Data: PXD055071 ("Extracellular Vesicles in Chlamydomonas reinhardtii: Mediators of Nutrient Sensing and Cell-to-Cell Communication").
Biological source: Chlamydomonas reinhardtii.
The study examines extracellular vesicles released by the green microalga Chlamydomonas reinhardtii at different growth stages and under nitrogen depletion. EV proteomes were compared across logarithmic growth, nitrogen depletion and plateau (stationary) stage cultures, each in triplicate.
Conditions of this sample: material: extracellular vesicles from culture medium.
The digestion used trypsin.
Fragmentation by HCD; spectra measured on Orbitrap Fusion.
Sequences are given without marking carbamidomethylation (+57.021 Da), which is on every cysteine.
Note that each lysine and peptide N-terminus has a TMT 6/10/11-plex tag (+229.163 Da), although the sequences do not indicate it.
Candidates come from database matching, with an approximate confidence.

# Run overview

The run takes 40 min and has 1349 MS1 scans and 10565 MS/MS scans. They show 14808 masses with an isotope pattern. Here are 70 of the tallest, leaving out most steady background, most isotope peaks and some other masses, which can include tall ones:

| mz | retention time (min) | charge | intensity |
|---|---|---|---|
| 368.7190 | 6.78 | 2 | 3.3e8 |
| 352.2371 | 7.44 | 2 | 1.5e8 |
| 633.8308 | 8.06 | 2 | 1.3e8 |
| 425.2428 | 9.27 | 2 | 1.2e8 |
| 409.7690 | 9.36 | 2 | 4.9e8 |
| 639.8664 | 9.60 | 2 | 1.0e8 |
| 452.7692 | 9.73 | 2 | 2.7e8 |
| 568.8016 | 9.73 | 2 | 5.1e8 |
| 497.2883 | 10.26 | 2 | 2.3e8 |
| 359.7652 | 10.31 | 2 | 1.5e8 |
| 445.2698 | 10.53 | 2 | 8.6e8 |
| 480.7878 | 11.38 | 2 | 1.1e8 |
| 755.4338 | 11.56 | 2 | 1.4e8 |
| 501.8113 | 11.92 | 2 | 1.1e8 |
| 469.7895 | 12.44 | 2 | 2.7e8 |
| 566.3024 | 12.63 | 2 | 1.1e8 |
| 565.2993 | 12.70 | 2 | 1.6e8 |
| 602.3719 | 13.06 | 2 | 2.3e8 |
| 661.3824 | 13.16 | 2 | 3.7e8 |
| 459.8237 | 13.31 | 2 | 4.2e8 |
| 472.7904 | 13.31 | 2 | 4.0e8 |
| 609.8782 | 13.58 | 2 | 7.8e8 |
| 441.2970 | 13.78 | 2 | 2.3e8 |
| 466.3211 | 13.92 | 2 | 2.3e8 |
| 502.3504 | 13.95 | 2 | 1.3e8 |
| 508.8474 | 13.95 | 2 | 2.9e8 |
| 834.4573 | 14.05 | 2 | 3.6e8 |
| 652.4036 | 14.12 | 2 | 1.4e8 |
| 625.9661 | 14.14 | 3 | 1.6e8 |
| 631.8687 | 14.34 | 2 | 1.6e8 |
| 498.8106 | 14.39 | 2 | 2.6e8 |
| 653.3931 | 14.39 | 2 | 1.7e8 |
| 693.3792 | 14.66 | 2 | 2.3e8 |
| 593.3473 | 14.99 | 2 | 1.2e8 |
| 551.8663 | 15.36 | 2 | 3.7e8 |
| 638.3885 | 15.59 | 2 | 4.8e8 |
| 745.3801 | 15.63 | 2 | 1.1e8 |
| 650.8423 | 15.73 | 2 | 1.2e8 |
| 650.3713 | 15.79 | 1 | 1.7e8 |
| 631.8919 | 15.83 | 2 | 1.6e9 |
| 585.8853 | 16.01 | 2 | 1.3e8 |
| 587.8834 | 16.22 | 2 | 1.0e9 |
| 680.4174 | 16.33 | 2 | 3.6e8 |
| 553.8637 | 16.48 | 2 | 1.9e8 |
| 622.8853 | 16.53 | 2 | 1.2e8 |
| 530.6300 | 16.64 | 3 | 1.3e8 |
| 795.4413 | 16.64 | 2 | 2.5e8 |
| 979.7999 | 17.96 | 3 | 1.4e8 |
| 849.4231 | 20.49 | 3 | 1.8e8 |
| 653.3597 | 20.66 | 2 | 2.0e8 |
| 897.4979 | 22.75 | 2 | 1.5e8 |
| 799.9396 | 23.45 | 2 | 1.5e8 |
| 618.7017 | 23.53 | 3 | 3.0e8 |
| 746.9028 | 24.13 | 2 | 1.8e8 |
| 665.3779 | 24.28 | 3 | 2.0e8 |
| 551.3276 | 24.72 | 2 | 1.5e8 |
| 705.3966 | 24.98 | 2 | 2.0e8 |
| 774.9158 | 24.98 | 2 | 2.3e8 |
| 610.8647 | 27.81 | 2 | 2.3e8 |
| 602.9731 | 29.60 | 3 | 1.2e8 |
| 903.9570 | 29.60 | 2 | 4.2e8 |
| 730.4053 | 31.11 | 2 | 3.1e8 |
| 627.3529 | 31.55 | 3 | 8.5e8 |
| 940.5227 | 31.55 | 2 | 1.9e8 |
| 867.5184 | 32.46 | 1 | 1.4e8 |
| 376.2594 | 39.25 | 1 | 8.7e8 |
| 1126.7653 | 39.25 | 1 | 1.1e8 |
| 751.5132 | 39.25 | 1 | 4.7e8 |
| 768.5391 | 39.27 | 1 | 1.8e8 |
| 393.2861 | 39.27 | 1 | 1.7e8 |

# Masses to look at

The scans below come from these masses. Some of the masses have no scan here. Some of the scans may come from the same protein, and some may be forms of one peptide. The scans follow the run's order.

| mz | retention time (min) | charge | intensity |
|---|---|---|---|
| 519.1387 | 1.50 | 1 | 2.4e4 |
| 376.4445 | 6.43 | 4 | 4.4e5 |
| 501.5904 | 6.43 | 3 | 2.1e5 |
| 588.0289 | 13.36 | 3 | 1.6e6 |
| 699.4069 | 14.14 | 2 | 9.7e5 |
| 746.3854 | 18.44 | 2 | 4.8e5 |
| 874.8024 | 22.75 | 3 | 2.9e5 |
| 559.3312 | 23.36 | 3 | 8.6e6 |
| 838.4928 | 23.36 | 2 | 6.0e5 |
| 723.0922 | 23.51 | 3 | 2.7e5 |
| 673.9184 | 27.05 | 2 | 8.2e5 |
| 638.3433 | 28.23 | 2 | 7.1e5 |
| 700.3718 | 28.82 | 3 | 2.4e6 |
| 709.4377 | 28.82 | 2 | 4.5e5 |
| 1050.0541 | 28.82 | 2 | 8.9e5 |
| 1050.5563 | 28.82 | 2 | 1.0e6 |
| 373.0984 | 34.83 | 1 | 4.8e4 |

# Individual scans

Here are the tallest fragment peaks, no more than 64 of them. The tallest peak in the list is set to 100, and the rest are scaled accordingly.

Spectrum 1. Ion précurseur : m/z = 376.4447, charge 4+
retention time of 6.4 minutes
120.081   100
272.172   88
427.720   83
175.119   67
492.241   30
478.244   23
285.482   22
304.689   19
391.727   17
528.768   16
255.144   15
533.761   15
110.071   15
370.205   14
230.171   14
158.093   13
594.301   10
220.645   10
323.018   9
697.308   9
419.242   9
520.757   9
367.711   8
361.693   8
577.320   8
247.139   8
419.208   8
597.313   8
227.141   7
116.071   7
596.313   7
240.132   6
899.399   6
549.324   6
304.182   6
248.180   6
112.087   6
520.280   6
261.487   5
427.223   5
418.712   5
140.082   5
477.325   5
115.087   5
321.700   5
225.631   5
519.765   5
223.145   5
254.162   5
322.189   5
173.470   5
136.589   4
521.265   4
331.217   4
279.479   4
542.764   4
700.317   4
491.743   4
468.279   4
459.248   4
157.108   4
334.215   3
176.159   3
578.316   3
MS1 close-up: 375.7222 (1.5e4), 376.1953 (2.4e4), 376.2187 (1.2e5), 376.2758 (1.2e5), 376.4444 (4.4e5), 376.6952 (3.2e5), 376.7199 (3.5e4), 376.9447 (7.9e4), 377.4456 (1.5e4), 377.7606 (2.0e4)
Ion assignments: 110.071: Imm-H | 112.087: Imm-R-NH3 | 120.081: Imm-F | 136.589: y2++ | 157.108: y1-H2O+ | 158.093: y1-NH3+ | 175.119: y1+ | 230.171: cleaved tag | 247.139: b4+++ | 254.162: y2-H2O+ | 255.144: y2-NH3+ | 272.172: y2+ | 285.482: b5+++ | 304.182: b3-NH3++ | 331.217: b1+ | 361.693: b4-NH3++ | 370.205: b4++ | 418.712: b5-H2O++ | 419.208: b5-NH3++ | 419.242: y3+ | 427.720: b5++ | 468.279: b2+ | 492.241: b6++ | 533.761: b7-H2O++ | 542.764: b7++
Interpretation: THRDDETFPR (confidence 0.99)

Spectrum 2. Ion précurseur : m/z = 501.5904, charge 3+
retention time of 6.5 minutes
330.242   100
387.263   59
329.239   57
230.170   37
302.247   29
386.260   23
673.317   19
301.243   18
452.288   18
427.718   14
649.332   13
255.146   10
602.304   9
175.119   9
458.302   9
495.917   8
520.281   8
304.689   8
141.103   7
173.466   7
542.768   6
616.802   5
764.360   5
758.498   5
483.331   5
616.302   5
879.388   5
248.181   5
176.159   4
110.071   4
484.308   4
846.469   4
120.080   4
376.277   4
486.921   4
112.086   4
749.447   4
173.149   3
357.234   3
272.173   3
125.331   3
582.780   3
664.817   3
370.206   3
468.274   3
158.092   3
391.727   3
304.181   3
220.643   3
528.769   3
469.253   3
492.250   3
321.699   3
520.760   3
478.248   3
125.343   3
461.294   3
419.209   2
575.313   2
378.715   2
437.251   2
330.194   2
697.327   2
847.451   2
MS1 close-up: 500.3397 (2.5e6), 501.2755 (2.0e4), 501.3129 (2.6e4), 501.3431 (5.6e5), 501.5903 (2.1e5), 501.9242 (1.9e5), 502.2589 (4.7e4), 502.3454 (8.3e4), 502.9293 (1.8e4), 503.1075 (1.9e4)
Same neutral mass as scan 1, at another charge and at about the same time. Shared peaks include that scan's b2+, b4++, b5++, b6++, b7++, y1+ and y2+.
Ion assignments: 110.071: Imm-H | 112.086: Imm-R-NH3 | 120.080: Imm-F | 158.092: y1-NH3+ | 175.119: y1+ | 230.170: cleaved tag | 255.146: y2-NH3+ | 272.173: y2+ | 304.181: b3-NH3++ | 370.206: b4++ | 419.209: b5-NH3++ | 427.718: b5++ | 468.274: b2+ | 492.250: b6++ | 495.917: prec-NH3+++ | 520.281: y4+ | 542.768: b7++ | 616.302: b8++ | 616.802: b8++ isotope | 649.332: y5+ | 664.817: b9++ | 764.360: y6+ | 879.388: y7+
Interpretation: THRDDETFPR (confidence 0.99)

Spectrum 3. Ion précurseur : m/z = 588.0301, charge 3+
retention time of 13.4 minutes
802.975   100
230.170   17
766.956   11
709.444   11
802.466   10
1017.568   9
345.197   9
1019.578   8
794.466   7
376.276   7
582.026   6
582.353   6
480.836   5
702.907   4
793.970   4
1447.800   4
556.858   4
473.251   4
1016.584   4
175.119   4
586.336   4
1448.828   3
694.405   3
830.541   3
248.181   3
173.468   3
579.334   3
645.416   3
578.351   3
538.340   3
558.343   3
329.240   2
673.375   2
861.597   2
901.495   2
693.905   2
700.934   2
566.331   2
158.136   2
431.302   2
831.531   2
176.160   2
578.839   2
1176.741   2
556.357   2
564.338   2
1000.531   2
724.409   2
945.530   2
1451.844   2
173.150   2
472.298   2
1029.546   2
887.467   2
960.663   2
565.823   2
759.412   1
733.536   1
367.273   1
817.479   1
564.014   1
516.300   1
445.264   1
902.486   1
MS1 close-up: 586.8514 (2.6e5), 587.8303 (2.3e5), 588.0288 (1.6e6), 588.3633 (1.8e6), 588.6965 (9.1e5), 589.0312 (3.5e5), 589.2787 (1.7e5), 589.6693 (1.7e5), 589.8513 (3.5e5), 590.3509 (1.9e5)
Ion assignments: 230.170: cleaved tag | 345.197: b1+ | 367.273: y2++ | 376.276: y1+ | 431.302: y3++ | 445.264: a2+ | 480.836: y4++ | 558.343: a3+ | 582.026: prec-H2O+++ | 582.353: prec-NH3+++ | 586.336: b3+ | 645.416: y7++ | 673.375: b4+ | 693.905: b8++ | 694.405: b8++ isotope | 700.934: y8-NH3++ | 709.444: y8++ | 733.536: y2+ | 861.597: y3+ | 901.495: b6+ | 960.663: y4+ | 1029.546: b7+ | 1176.741: y6+
Interpretation: DQISEVQKK (confidence 0.99)

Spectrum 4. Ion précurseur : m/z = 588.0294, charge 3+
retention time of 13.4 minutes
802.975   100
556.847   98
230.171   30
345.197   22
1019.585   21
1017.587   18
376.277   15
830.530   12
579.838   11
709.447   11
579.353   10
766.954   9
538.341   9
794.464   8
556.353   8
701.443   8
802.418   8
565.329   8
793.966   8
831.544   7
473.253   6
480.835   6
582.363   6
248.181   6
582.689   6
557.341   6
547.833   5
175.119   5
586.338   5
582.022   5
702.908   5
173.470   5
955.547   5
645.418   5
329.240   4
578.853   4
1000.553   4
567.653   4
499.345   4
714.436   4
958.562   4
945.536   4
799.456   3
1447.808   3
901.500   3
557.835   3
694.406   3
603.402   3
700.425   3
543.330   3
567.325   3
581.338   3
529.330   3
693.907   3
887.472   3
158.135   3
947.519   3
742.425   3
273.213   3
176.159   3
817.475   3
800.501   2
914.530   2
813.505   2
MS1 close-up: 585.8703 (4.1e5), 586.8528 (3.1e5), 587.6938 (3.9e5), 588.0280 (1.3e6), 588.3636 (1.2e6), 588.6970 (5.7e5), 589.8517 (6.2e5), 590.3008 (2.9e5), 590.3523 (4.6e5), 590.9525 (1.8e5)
Same precursor as scan 3 and at about the same time. Recurring here: scan 3's b1+, b3+, b6+, b8++, y1+, y4++, y7++ and y8++.
Ion assignments: 230.171: cleaved tag | 345.197: b1+ | 376.277: y1+ | 473.253: b2+ | 480.835: y4++ | 582.022: prec-H2O+++ | 582.363: prec-NH3+++ | 586.338: b3+ | 645.418: y7++ | 693.907: b8++ | 694.406: b8++ isotope | 709.447: y8++ | 802.418: b5+ | 901.500: b6+
Interpretation: DQISEVQKK (confidence 0.98)

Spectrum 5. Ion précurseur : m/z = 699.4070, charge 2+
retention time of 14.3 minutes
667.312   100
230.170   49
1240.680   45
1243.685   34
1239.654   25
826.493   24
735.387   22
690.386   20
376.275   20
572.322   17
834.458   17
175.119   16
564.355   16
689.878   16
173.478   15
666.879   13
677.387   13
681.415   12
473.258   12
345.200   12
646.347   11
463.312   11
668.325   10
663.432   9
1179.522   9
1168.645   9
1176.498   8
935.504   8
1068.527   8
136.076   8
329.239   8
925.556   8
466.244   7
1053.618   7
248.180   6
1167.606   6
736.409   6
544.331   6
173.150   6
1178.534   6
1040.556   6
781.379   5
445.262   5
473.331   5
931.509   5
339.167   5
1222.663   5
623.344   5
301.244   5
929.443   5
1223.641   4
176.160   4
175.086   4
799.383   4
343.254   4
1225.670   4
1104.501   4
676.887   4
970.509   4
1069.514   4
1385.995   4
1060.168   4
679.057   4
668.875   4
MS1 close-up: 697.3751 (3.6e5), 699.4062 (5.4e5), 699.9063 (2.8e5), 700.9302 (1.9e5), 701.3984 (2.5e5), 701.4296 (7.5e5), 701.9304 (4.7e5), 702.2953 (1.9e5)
Ion assignments: 136.076: Imm-Y | 230.170: cleaved tag | 345.200: b1+ | 376.275: y1+ | 445.262: a2+ | 463.312: y2+ | 473.258: b2+ | 544.331: a3+ | 564.355: y3+ | 572.322: b3+ | 663.432: y4+ | 735.387: b4+ | 826.493: y5+ | 834.458: b5+ | 925.556: y6+ | 935.504: b6+ | 1053.618: y7+
Interpretation: DQVYVTSK (confidence 0.99)

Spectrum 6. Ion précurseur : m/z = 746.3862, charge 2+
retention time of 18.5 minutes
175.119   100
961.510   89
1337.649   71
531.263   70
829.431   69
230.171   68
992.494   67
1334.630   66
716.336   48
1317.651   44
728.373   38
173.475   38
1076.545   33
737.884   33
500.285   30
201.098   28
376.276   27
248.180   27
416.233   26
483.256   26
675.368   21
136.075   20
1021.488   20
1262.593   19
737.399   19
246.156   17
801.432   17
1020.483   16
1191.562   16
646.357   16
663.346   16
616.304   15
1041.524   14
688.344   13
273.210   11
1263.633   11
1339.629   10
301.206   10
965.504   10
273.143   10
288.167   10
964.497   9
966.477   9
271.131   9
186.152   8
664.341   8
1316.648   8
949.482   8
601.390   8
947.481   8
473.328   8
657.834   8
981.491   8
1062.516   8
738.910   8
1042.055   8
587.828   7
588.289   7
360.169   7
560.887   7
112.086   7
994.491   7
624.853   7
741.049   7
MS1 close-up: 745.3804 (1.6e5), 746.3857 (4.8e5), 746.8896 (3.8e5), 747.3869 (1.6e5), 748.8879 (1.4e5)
Ion assignments: 112.086: Imm-R-NH3 | 136.075: Imm-Y | 175.119: y1+ | 230.171: cleaved tag | 273.210: a1+ | 301.206: b1+ | 416.233: b2+ | 483.256: y4-NH3+ | 500.285: y4+ | 531.263: b3+ | 588.289: b4+ | 663.346: y5+ | 688.344: a5+ | 716.336: b5+ | 737.884: prec-NH3++ | 801.432: a6+ | 829.431: b6+ | 961.510: y8+ | 964.497: a7+ | 965.504: a7+ isotope | 992.494: b7+ | 1076.545: y9+ | 1191.562: y10+ | 1317.651: b10+
Interpretation: ADDGQLYPLDR (confidence 0.99)

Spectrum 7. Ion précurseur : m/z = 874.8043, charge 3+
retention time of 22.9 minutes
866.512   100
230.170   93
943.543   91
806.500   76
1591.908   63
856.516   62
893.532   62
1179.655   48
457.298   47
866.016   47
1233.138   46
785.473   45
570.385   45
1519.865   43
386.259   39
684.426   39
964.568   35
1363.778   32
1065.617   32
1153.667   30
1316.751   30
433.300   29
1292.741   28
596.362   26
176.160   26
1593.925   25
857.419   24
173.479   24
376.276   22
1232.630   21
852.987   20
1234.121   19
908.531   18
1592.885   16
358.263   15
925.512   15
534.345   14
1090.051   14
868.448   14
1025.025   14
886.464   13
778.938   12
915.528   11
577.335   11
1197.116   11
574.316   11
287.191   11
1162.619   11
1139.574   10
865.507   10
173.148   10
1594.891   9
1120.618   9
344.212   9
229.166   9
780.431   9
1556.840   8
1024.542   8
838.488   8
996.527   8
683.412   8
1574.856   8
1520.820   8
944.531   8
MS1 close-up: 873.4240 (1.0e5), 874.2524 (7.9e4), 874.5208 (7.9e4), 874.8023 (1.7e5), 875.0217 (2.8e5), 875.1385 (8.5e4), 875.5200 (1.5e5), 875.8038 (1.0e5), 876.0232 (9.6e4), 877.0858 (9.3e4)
Ion assignments: 230.170: cleaved tag | 344.212: b1+ | 358.263: y1-H2O+ | 376.276: y1+ | 574.316: b3+ | 857.419: b14++ | 868.448: b7-H2O+ | 886.464: b7+ | 908.531: y6+ | 1024.542: y17++ | 1090.051: y18++ | 1120.618: y8+ | 1139.574: y19++
Interpretation: NVMGPSAPFTNRPDYVAAQK as its M+1 isotope (confidence 0.65)

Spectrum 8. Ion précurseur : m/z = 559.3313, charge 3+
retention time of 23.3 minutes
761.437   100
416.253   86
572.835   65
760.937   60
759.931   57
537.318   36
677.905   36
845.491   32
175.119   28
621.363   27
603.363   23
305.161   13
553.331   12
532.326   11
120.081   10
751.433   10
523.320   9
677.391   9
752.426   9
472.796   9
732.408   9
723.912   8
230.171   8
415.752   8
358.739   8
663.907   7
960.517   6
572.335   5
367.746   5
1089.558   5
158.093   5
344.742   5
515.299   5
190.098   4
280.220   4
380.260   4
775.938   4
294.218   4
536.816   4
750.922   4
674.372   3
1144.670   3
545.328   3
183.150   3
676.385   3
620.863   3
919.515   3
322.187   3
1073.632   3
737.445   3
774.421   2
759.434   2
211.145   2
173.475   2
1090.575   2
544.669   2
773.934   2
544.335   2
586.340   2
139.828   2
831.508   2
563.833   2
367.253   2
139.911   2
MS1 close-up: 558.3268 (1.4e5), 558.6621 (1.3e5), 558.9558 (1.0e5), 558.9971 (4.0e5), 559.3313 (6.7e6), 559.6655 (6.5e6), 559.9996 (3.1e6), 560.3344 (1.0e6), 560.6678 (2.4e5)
Ion assignments: 120.081: Imm-F | 158.093: y1-NH3+ | 175.119: y1+ | 183.150: PI-CO internal | 211.145: PI internal | 230.171: cleaved tag | 294.218: b1++ | 305.161: y2-NH3+ | 322.187: y2+ | 358.739: b2++ | 416.253: b3++ | 472.796: b4++ | 515.299: y4-NH3+ | 532.326: y4+ | 537.318: b5++ | 553.331: prec-H2O+++ | 563.833: b6-H2O++ | 572.835: b6++ | 586.340: y5-NH3+ | 603.363: y5+ | 621.363: b7++ | 677.905: b8++ | 732.408: y6+ | 751.433: b9++ | 831.508: b3+ | 845.491: y7+ | 960.517: y8+ | 1073.632: b5+ | 1089.558: y9+ | 1144.670: b6+
Interpretation: KEDLEAPIFR (confidence 0.99)

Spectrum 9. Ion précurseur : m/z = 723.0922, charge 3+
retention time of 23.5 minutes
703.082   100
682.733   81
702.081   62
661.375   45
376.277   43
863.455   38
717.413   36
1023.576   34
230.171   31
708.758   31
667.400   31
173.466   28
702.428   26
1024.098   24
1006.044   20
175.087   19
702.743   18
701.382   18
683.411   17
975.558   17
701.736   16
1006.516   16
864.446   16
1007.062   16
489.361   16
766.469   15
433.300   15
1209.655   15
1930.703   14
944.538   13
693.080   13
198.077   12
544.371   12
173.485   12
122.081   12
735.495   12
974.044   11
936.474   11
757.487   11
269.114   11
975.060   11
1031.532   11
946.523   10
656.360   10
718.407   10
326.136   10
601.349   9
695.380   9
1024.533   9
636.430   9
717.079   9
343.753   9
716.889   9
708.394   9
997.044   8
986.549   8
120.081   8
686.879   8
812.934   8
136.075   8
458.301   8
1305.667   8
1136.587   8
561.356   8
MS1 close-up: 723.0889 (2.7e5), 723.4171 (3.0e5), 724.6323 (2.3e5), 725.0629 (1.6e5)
Ion assignments: none
Interpretation: no peptide assigned

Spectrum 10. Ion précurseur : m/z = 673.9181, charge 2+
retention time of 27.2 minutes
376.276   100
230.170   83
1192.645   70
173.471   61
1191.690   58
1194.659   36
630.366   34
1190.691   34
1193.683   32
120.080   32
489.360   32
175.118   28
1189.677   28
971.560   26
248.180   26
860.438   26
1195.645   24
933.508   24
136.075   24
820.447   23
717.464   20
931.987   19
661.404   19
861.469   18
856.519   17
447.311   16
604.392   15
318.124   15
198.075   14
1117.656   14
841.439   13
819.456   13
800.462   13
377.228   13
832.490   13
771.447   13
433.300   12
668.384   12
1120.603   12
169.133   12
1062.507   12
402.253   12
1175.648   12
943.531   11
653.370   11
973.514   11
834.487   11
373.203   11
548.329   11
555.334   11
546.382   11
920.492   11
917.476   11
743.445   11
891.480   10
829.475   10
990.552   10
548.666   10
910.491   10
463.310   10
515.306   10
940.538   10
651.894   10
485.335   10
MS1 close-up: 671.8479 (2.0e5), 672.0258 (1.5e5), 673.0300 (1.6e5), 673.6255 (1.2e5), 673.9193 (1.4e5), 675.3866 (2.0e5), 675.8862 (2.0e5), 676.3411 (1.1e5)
Ion assignments: 230.170: cleaved tag | 376.276: y1+ | 402.253: b2+ | 604.392: y3+ | 630.366: b4+ | 717.464: y4+ | 743.445: b5+ | 832.490: y5+ | 856.519: b6+ | 971.560: b7+
Interpretation: TALDLIDK (confidence 0.85)

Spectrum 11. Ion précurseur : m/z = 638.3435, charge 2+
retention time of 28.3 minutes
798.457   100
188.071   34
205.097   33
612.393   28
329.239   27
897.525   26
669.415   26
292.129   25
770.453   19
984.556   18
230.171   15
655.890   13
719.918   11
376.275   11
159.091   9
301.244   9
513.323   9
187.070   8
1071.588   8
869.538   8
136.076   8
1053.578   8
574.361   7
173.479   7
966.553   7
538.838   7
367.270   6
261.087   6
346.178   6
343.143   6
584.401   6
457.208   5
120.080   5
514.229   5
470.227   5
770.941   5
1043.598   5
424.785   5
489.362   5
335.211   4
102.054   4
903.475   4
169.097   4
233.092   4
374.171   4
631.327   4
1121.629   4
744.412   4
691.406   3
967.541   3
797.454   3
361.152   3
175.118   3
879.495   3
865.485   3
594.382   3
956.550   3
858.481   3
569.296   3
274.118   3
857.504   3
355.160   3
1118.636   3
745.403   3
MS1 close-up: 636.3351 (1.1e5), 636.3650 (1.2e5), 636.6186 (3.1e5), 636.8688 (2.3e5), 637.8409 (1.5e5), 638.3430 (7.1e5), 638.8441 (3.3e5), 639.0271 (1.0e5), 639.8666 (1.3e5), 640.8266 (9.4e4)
Ion assignments: 102.054: Imm-E | 159.091: Imm-W | 187.070: GE internal | 205.097: y1+ | 230.171: cleaved tag | 274.118: y2-H2O+ | 292.129: y2+ | 301.244: a1+ | 329.239: b1+ | 361.152: y3-H2O+ | 470.227: PSVGE internal | 513.323: b3+ | 569.296: PSVGEV internal | 584.401: a4+ | 594.382: b4-H2O+ | 612.393: b4+ | 669.415: b5+ | 798.457: b6+ | 897.525: b7+ | 966.553: b8-H2O+ | 984.556: b8+ | 1043.598: a9+ | 1053.578: b9-H2O+ | 1071.588: b9+
Interpretation: VPSVGEVSSW (confidence 0.99)

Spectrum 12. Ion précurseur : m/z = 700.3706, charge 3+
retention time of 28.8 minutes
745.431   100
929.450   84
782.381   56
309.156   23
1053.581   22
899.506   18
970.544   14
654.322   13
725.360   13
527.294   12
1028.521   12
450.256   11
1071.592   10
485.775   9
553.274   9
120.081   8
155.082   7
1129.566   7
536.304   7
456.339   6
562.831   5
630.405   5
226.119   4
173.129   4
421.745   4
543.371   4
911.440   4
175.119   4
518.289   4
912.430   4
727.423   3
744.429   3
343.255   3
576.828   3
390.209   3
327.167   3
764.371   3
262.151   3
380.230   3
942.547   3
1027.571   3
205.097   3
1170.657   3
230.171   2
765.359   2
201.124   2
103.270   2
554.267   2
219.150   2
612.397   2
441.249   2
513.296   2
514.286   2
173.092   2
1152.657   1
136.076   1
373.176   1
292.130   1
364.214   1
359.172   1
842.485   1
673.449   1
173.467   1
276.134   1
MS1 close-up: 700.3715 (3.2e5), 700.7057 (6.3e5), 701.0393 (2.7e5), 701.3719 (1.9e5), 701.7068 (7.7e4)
Ion assignments: 120.081: Imm-F | 136.076: Imm-Y | 155.082: PG internal | 173.092: AT internal | 173.129: LS-CO internal | 175.119: y1+ | 201.124: LS internal | 205.097: FG internal | 226.119: PGA internal | 230.171: cleaved tag | 262.151: y2+ | 276.134: FGA internal | 292.130: YQ internal | 327.167: PGAT internal | 343.255: b1+ | 390.209: y3+ | 456.339: b2+ | 543.371: b3+ | 553.274: y4+ | 612.397: b4-H2O+ | 630.405: b4+ | 654.322: y5+ | 725.360: y6+ | 727.423: b5-H2O+ | 745.431: b5+ | 764.371: y7-H2O+ | 765.359: y7-NH3+ | 782.381: y7+ | 842.485: b6+ | 899.506: b7+ | 911.440: y8-H2O+ | 912.430: y8-NH3+ | 929.450: y8+ | 942.547: a8+ | 970.544: b8+ | 1028.521: y9+ | 1053.581: b9-H2O+ | 1071.592: b9+ | 1129.566: y10+ | 1152.657: b10-H2O+ | 1170.657: b10+
Interpretation: LLSSDPGATVFGATYQSR (confidence 0.99)

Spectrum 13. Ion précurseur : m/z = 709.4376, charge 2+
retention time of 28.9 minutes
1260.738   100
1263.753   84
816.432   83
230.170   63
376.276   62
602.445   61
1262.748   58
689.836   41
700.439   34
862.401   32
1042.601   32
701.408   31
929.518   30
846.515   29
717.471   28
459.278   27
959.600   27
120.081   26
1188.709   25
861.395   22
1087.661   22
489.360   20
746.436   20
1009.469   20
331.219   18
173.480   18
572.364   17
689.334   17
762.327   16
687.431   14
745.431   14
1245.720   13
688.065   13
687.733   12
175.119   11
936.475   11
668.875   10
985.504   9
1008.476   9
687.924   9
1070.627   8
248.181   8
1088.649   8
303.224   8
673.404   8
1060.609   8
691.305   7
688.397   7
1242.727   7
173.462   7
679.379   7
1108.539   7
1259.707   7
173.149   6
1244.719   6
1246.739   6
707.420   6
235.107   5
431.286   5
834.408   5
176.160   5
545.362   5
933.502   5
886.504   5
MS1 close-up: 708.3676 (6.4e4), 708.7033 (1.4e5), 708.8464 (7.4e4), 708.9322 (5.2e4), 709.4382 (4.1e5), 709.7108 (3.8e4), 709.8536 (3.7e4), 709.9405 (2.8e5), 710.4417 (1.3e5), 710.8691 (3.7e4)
Ion assignments: 230.170: cleaved tag | 303.224: a1+ | 331.219: b1+ | 376.276: y1+ | 431.286: a2+ | 459.278: b2+ | 489.360: y2+ | 572.364: b3+ | 602.445: y3+ | 700.439: prec-H2O++ | 701.408: b4+ | 717.471: y4+ | 816.432: b5+ | 846.515: y5+ | 929.518: b6+ | 959.600: y6+ | 1042.601: b7+ | 1070.627: y7-NH3+ | 1087.661: y7+
Interpretation: TQLEDLLK (confidence 0.99)

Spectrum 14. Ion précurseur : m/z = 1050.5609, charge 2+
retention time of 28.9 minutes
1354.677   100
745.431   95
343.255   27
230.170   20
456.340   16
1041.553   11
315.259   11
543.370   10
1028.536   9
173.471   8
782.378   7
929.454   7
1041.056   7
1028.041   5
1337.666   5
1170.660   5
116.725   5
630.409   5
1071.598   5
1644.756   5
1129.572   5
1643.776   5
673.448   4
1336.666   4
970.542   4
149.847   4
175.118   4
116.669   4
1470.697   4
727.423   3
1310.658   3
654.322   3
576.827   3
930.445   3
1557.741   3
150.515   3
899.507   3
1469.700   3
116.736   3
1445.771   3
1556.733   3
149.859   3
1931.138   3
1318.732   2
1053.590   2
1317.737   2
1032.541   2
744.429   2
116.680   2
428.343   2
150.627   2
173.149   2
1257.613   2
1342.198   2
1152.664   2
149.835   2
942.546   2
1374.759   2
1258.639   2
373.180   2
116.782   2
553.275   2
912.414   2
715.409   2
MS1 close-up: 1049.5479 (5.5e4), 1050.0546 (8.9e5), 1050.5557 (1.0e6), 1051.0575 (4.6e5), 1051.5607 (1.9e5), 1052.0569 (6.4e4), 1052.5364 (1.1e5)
Ion assignments: 175.118: y1+ | 230.170: cleaved tag | 315.259: a1+ | 343.255: b1+ | 373.180: y3-NH3+ | 428.343: a2+ | 456.340: b2+ | 543.370: b3+ | 553.275: y4+ | 630.409: b4+ | 654.322: y5+ | 727.423: b5-H2O+ | 745.431: b5+ | 782.378: y7+ | 899.507: b7+ | 912.414: y8-NH3+ | 929.454: y8+ | 942.546: a8+ | 970.542: b8+ | 1028.536: y9+ | 1041.056: prec-H2O++ | 1041.553: prec-NH3++ | 1053.590: b9-H2O+ | 1071.598: b9+ | 1129.572: y10+ | 1152.664: b10-H2O+ | 1170.660: b10+ | 1257.613: y12+ | 1317.737: b11+ | 1318.732: b11+ isotope | 1336.666: y13-H2O+ | 1337.666: y13-NH3+ | 1354.677: y13+ | 1374.759: b12+ | 1445.771: b13+ | 1469.700: y14+ | 1470.697: y14+ isotope | 1556.733: y15+ | 1557.741: y15+ isotope | 1643.776: y16+
Interpretation: LLSSDPGATVFGATYQSR as its M+1 isotope (confidence 0.90)

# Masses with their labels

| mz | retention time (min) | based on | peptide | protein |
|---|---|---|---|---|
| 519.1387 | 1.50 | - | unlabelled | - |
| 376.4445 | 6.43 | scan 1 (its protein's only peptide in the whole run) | THRDDETFPR | Uncharacterized protein (A0A2K3DGU2) (rests on one peptide) |
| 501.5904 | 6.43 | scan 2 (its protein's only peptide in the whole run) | THRDDETFPR | Uncharacterized protein (A0A2K3DGU2) (rests on one peptide) |
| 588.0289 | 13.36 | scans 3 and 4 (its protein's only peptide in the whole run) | DQISEVQKK | Large ribosomal subunit protein eL24-related N-terminal domain-containing protein (A0A2K3DE61) (rests on one peptide) |
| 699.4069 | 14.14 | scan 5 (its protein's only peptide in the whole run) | DQVYVTSK | NADP-dependent oxidoreductase domain-containing protein (A8JBH9) (rests on one peptide) |
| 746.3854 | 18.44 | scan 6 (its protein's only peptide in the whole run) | ADDGQLYPLDR | FACT complex subunit SSRP1 (A0A2K3E6M5) (rests on one peptide) |
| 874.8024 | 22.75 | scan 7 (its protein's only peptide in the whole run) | NVMGPSAPFTNRPDYVAAQK as its M+1 isotope (uncertain) | Uncharacterized protein (A0A2K3DGU2), if the peptide is right (rests on one peptide) |
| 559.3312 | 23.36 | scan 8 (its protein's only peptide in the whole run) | KEDLEAPIFR | C2 domain-containing protein (A0A2K3DRB3) (rests on one peptide) |
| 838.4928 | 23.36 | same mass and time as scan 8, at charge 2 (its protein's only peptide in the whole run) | KEDLEAPIFR | C2 domain-containing protein (A0A2K3DRB3) (rests on one peptide) |
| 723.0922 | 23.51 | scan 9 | unlabelled | - |
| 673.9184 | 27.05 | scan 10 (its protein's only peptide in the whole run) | TALDLIDK | CrMPK2 (rests on one peptide) |
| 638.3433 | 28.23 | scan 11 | VPSVGEVSSW | Fungal lipase-type domain-containing protein (A0A2K3CRD1) |
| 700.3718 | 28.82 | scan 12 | LLSSDPGATVFGATYQSR | Fungal lipase-type domain-containing protein (A0A2K3CRD1) |
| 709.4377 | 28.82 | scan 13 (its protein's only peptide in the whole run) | TQLEDLLK | DRC9 (rests on one peptide) |
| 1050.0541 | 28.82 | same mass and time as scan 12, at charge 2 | LLSSDPGATVFGATYQSR | Fungal lipase-type domain-containing protein (A0A2K3CRD1) |
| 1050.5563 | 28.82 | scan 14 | LLSSDPGATVFGATYQSR as its M+1 isotope | Fungal lipase-type domain-containing protein (A0A2K3CRD1) |
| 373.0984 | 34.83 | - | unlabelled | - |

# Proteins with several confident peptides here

- Scans 11, 12 and 14: 2 peptides of Fungal lipase-type domain-containing protein (CHLRE_17g735600v5, A0A2K3CRD1). These scans cover residues 203-220 and 618-627 of its 627 residues.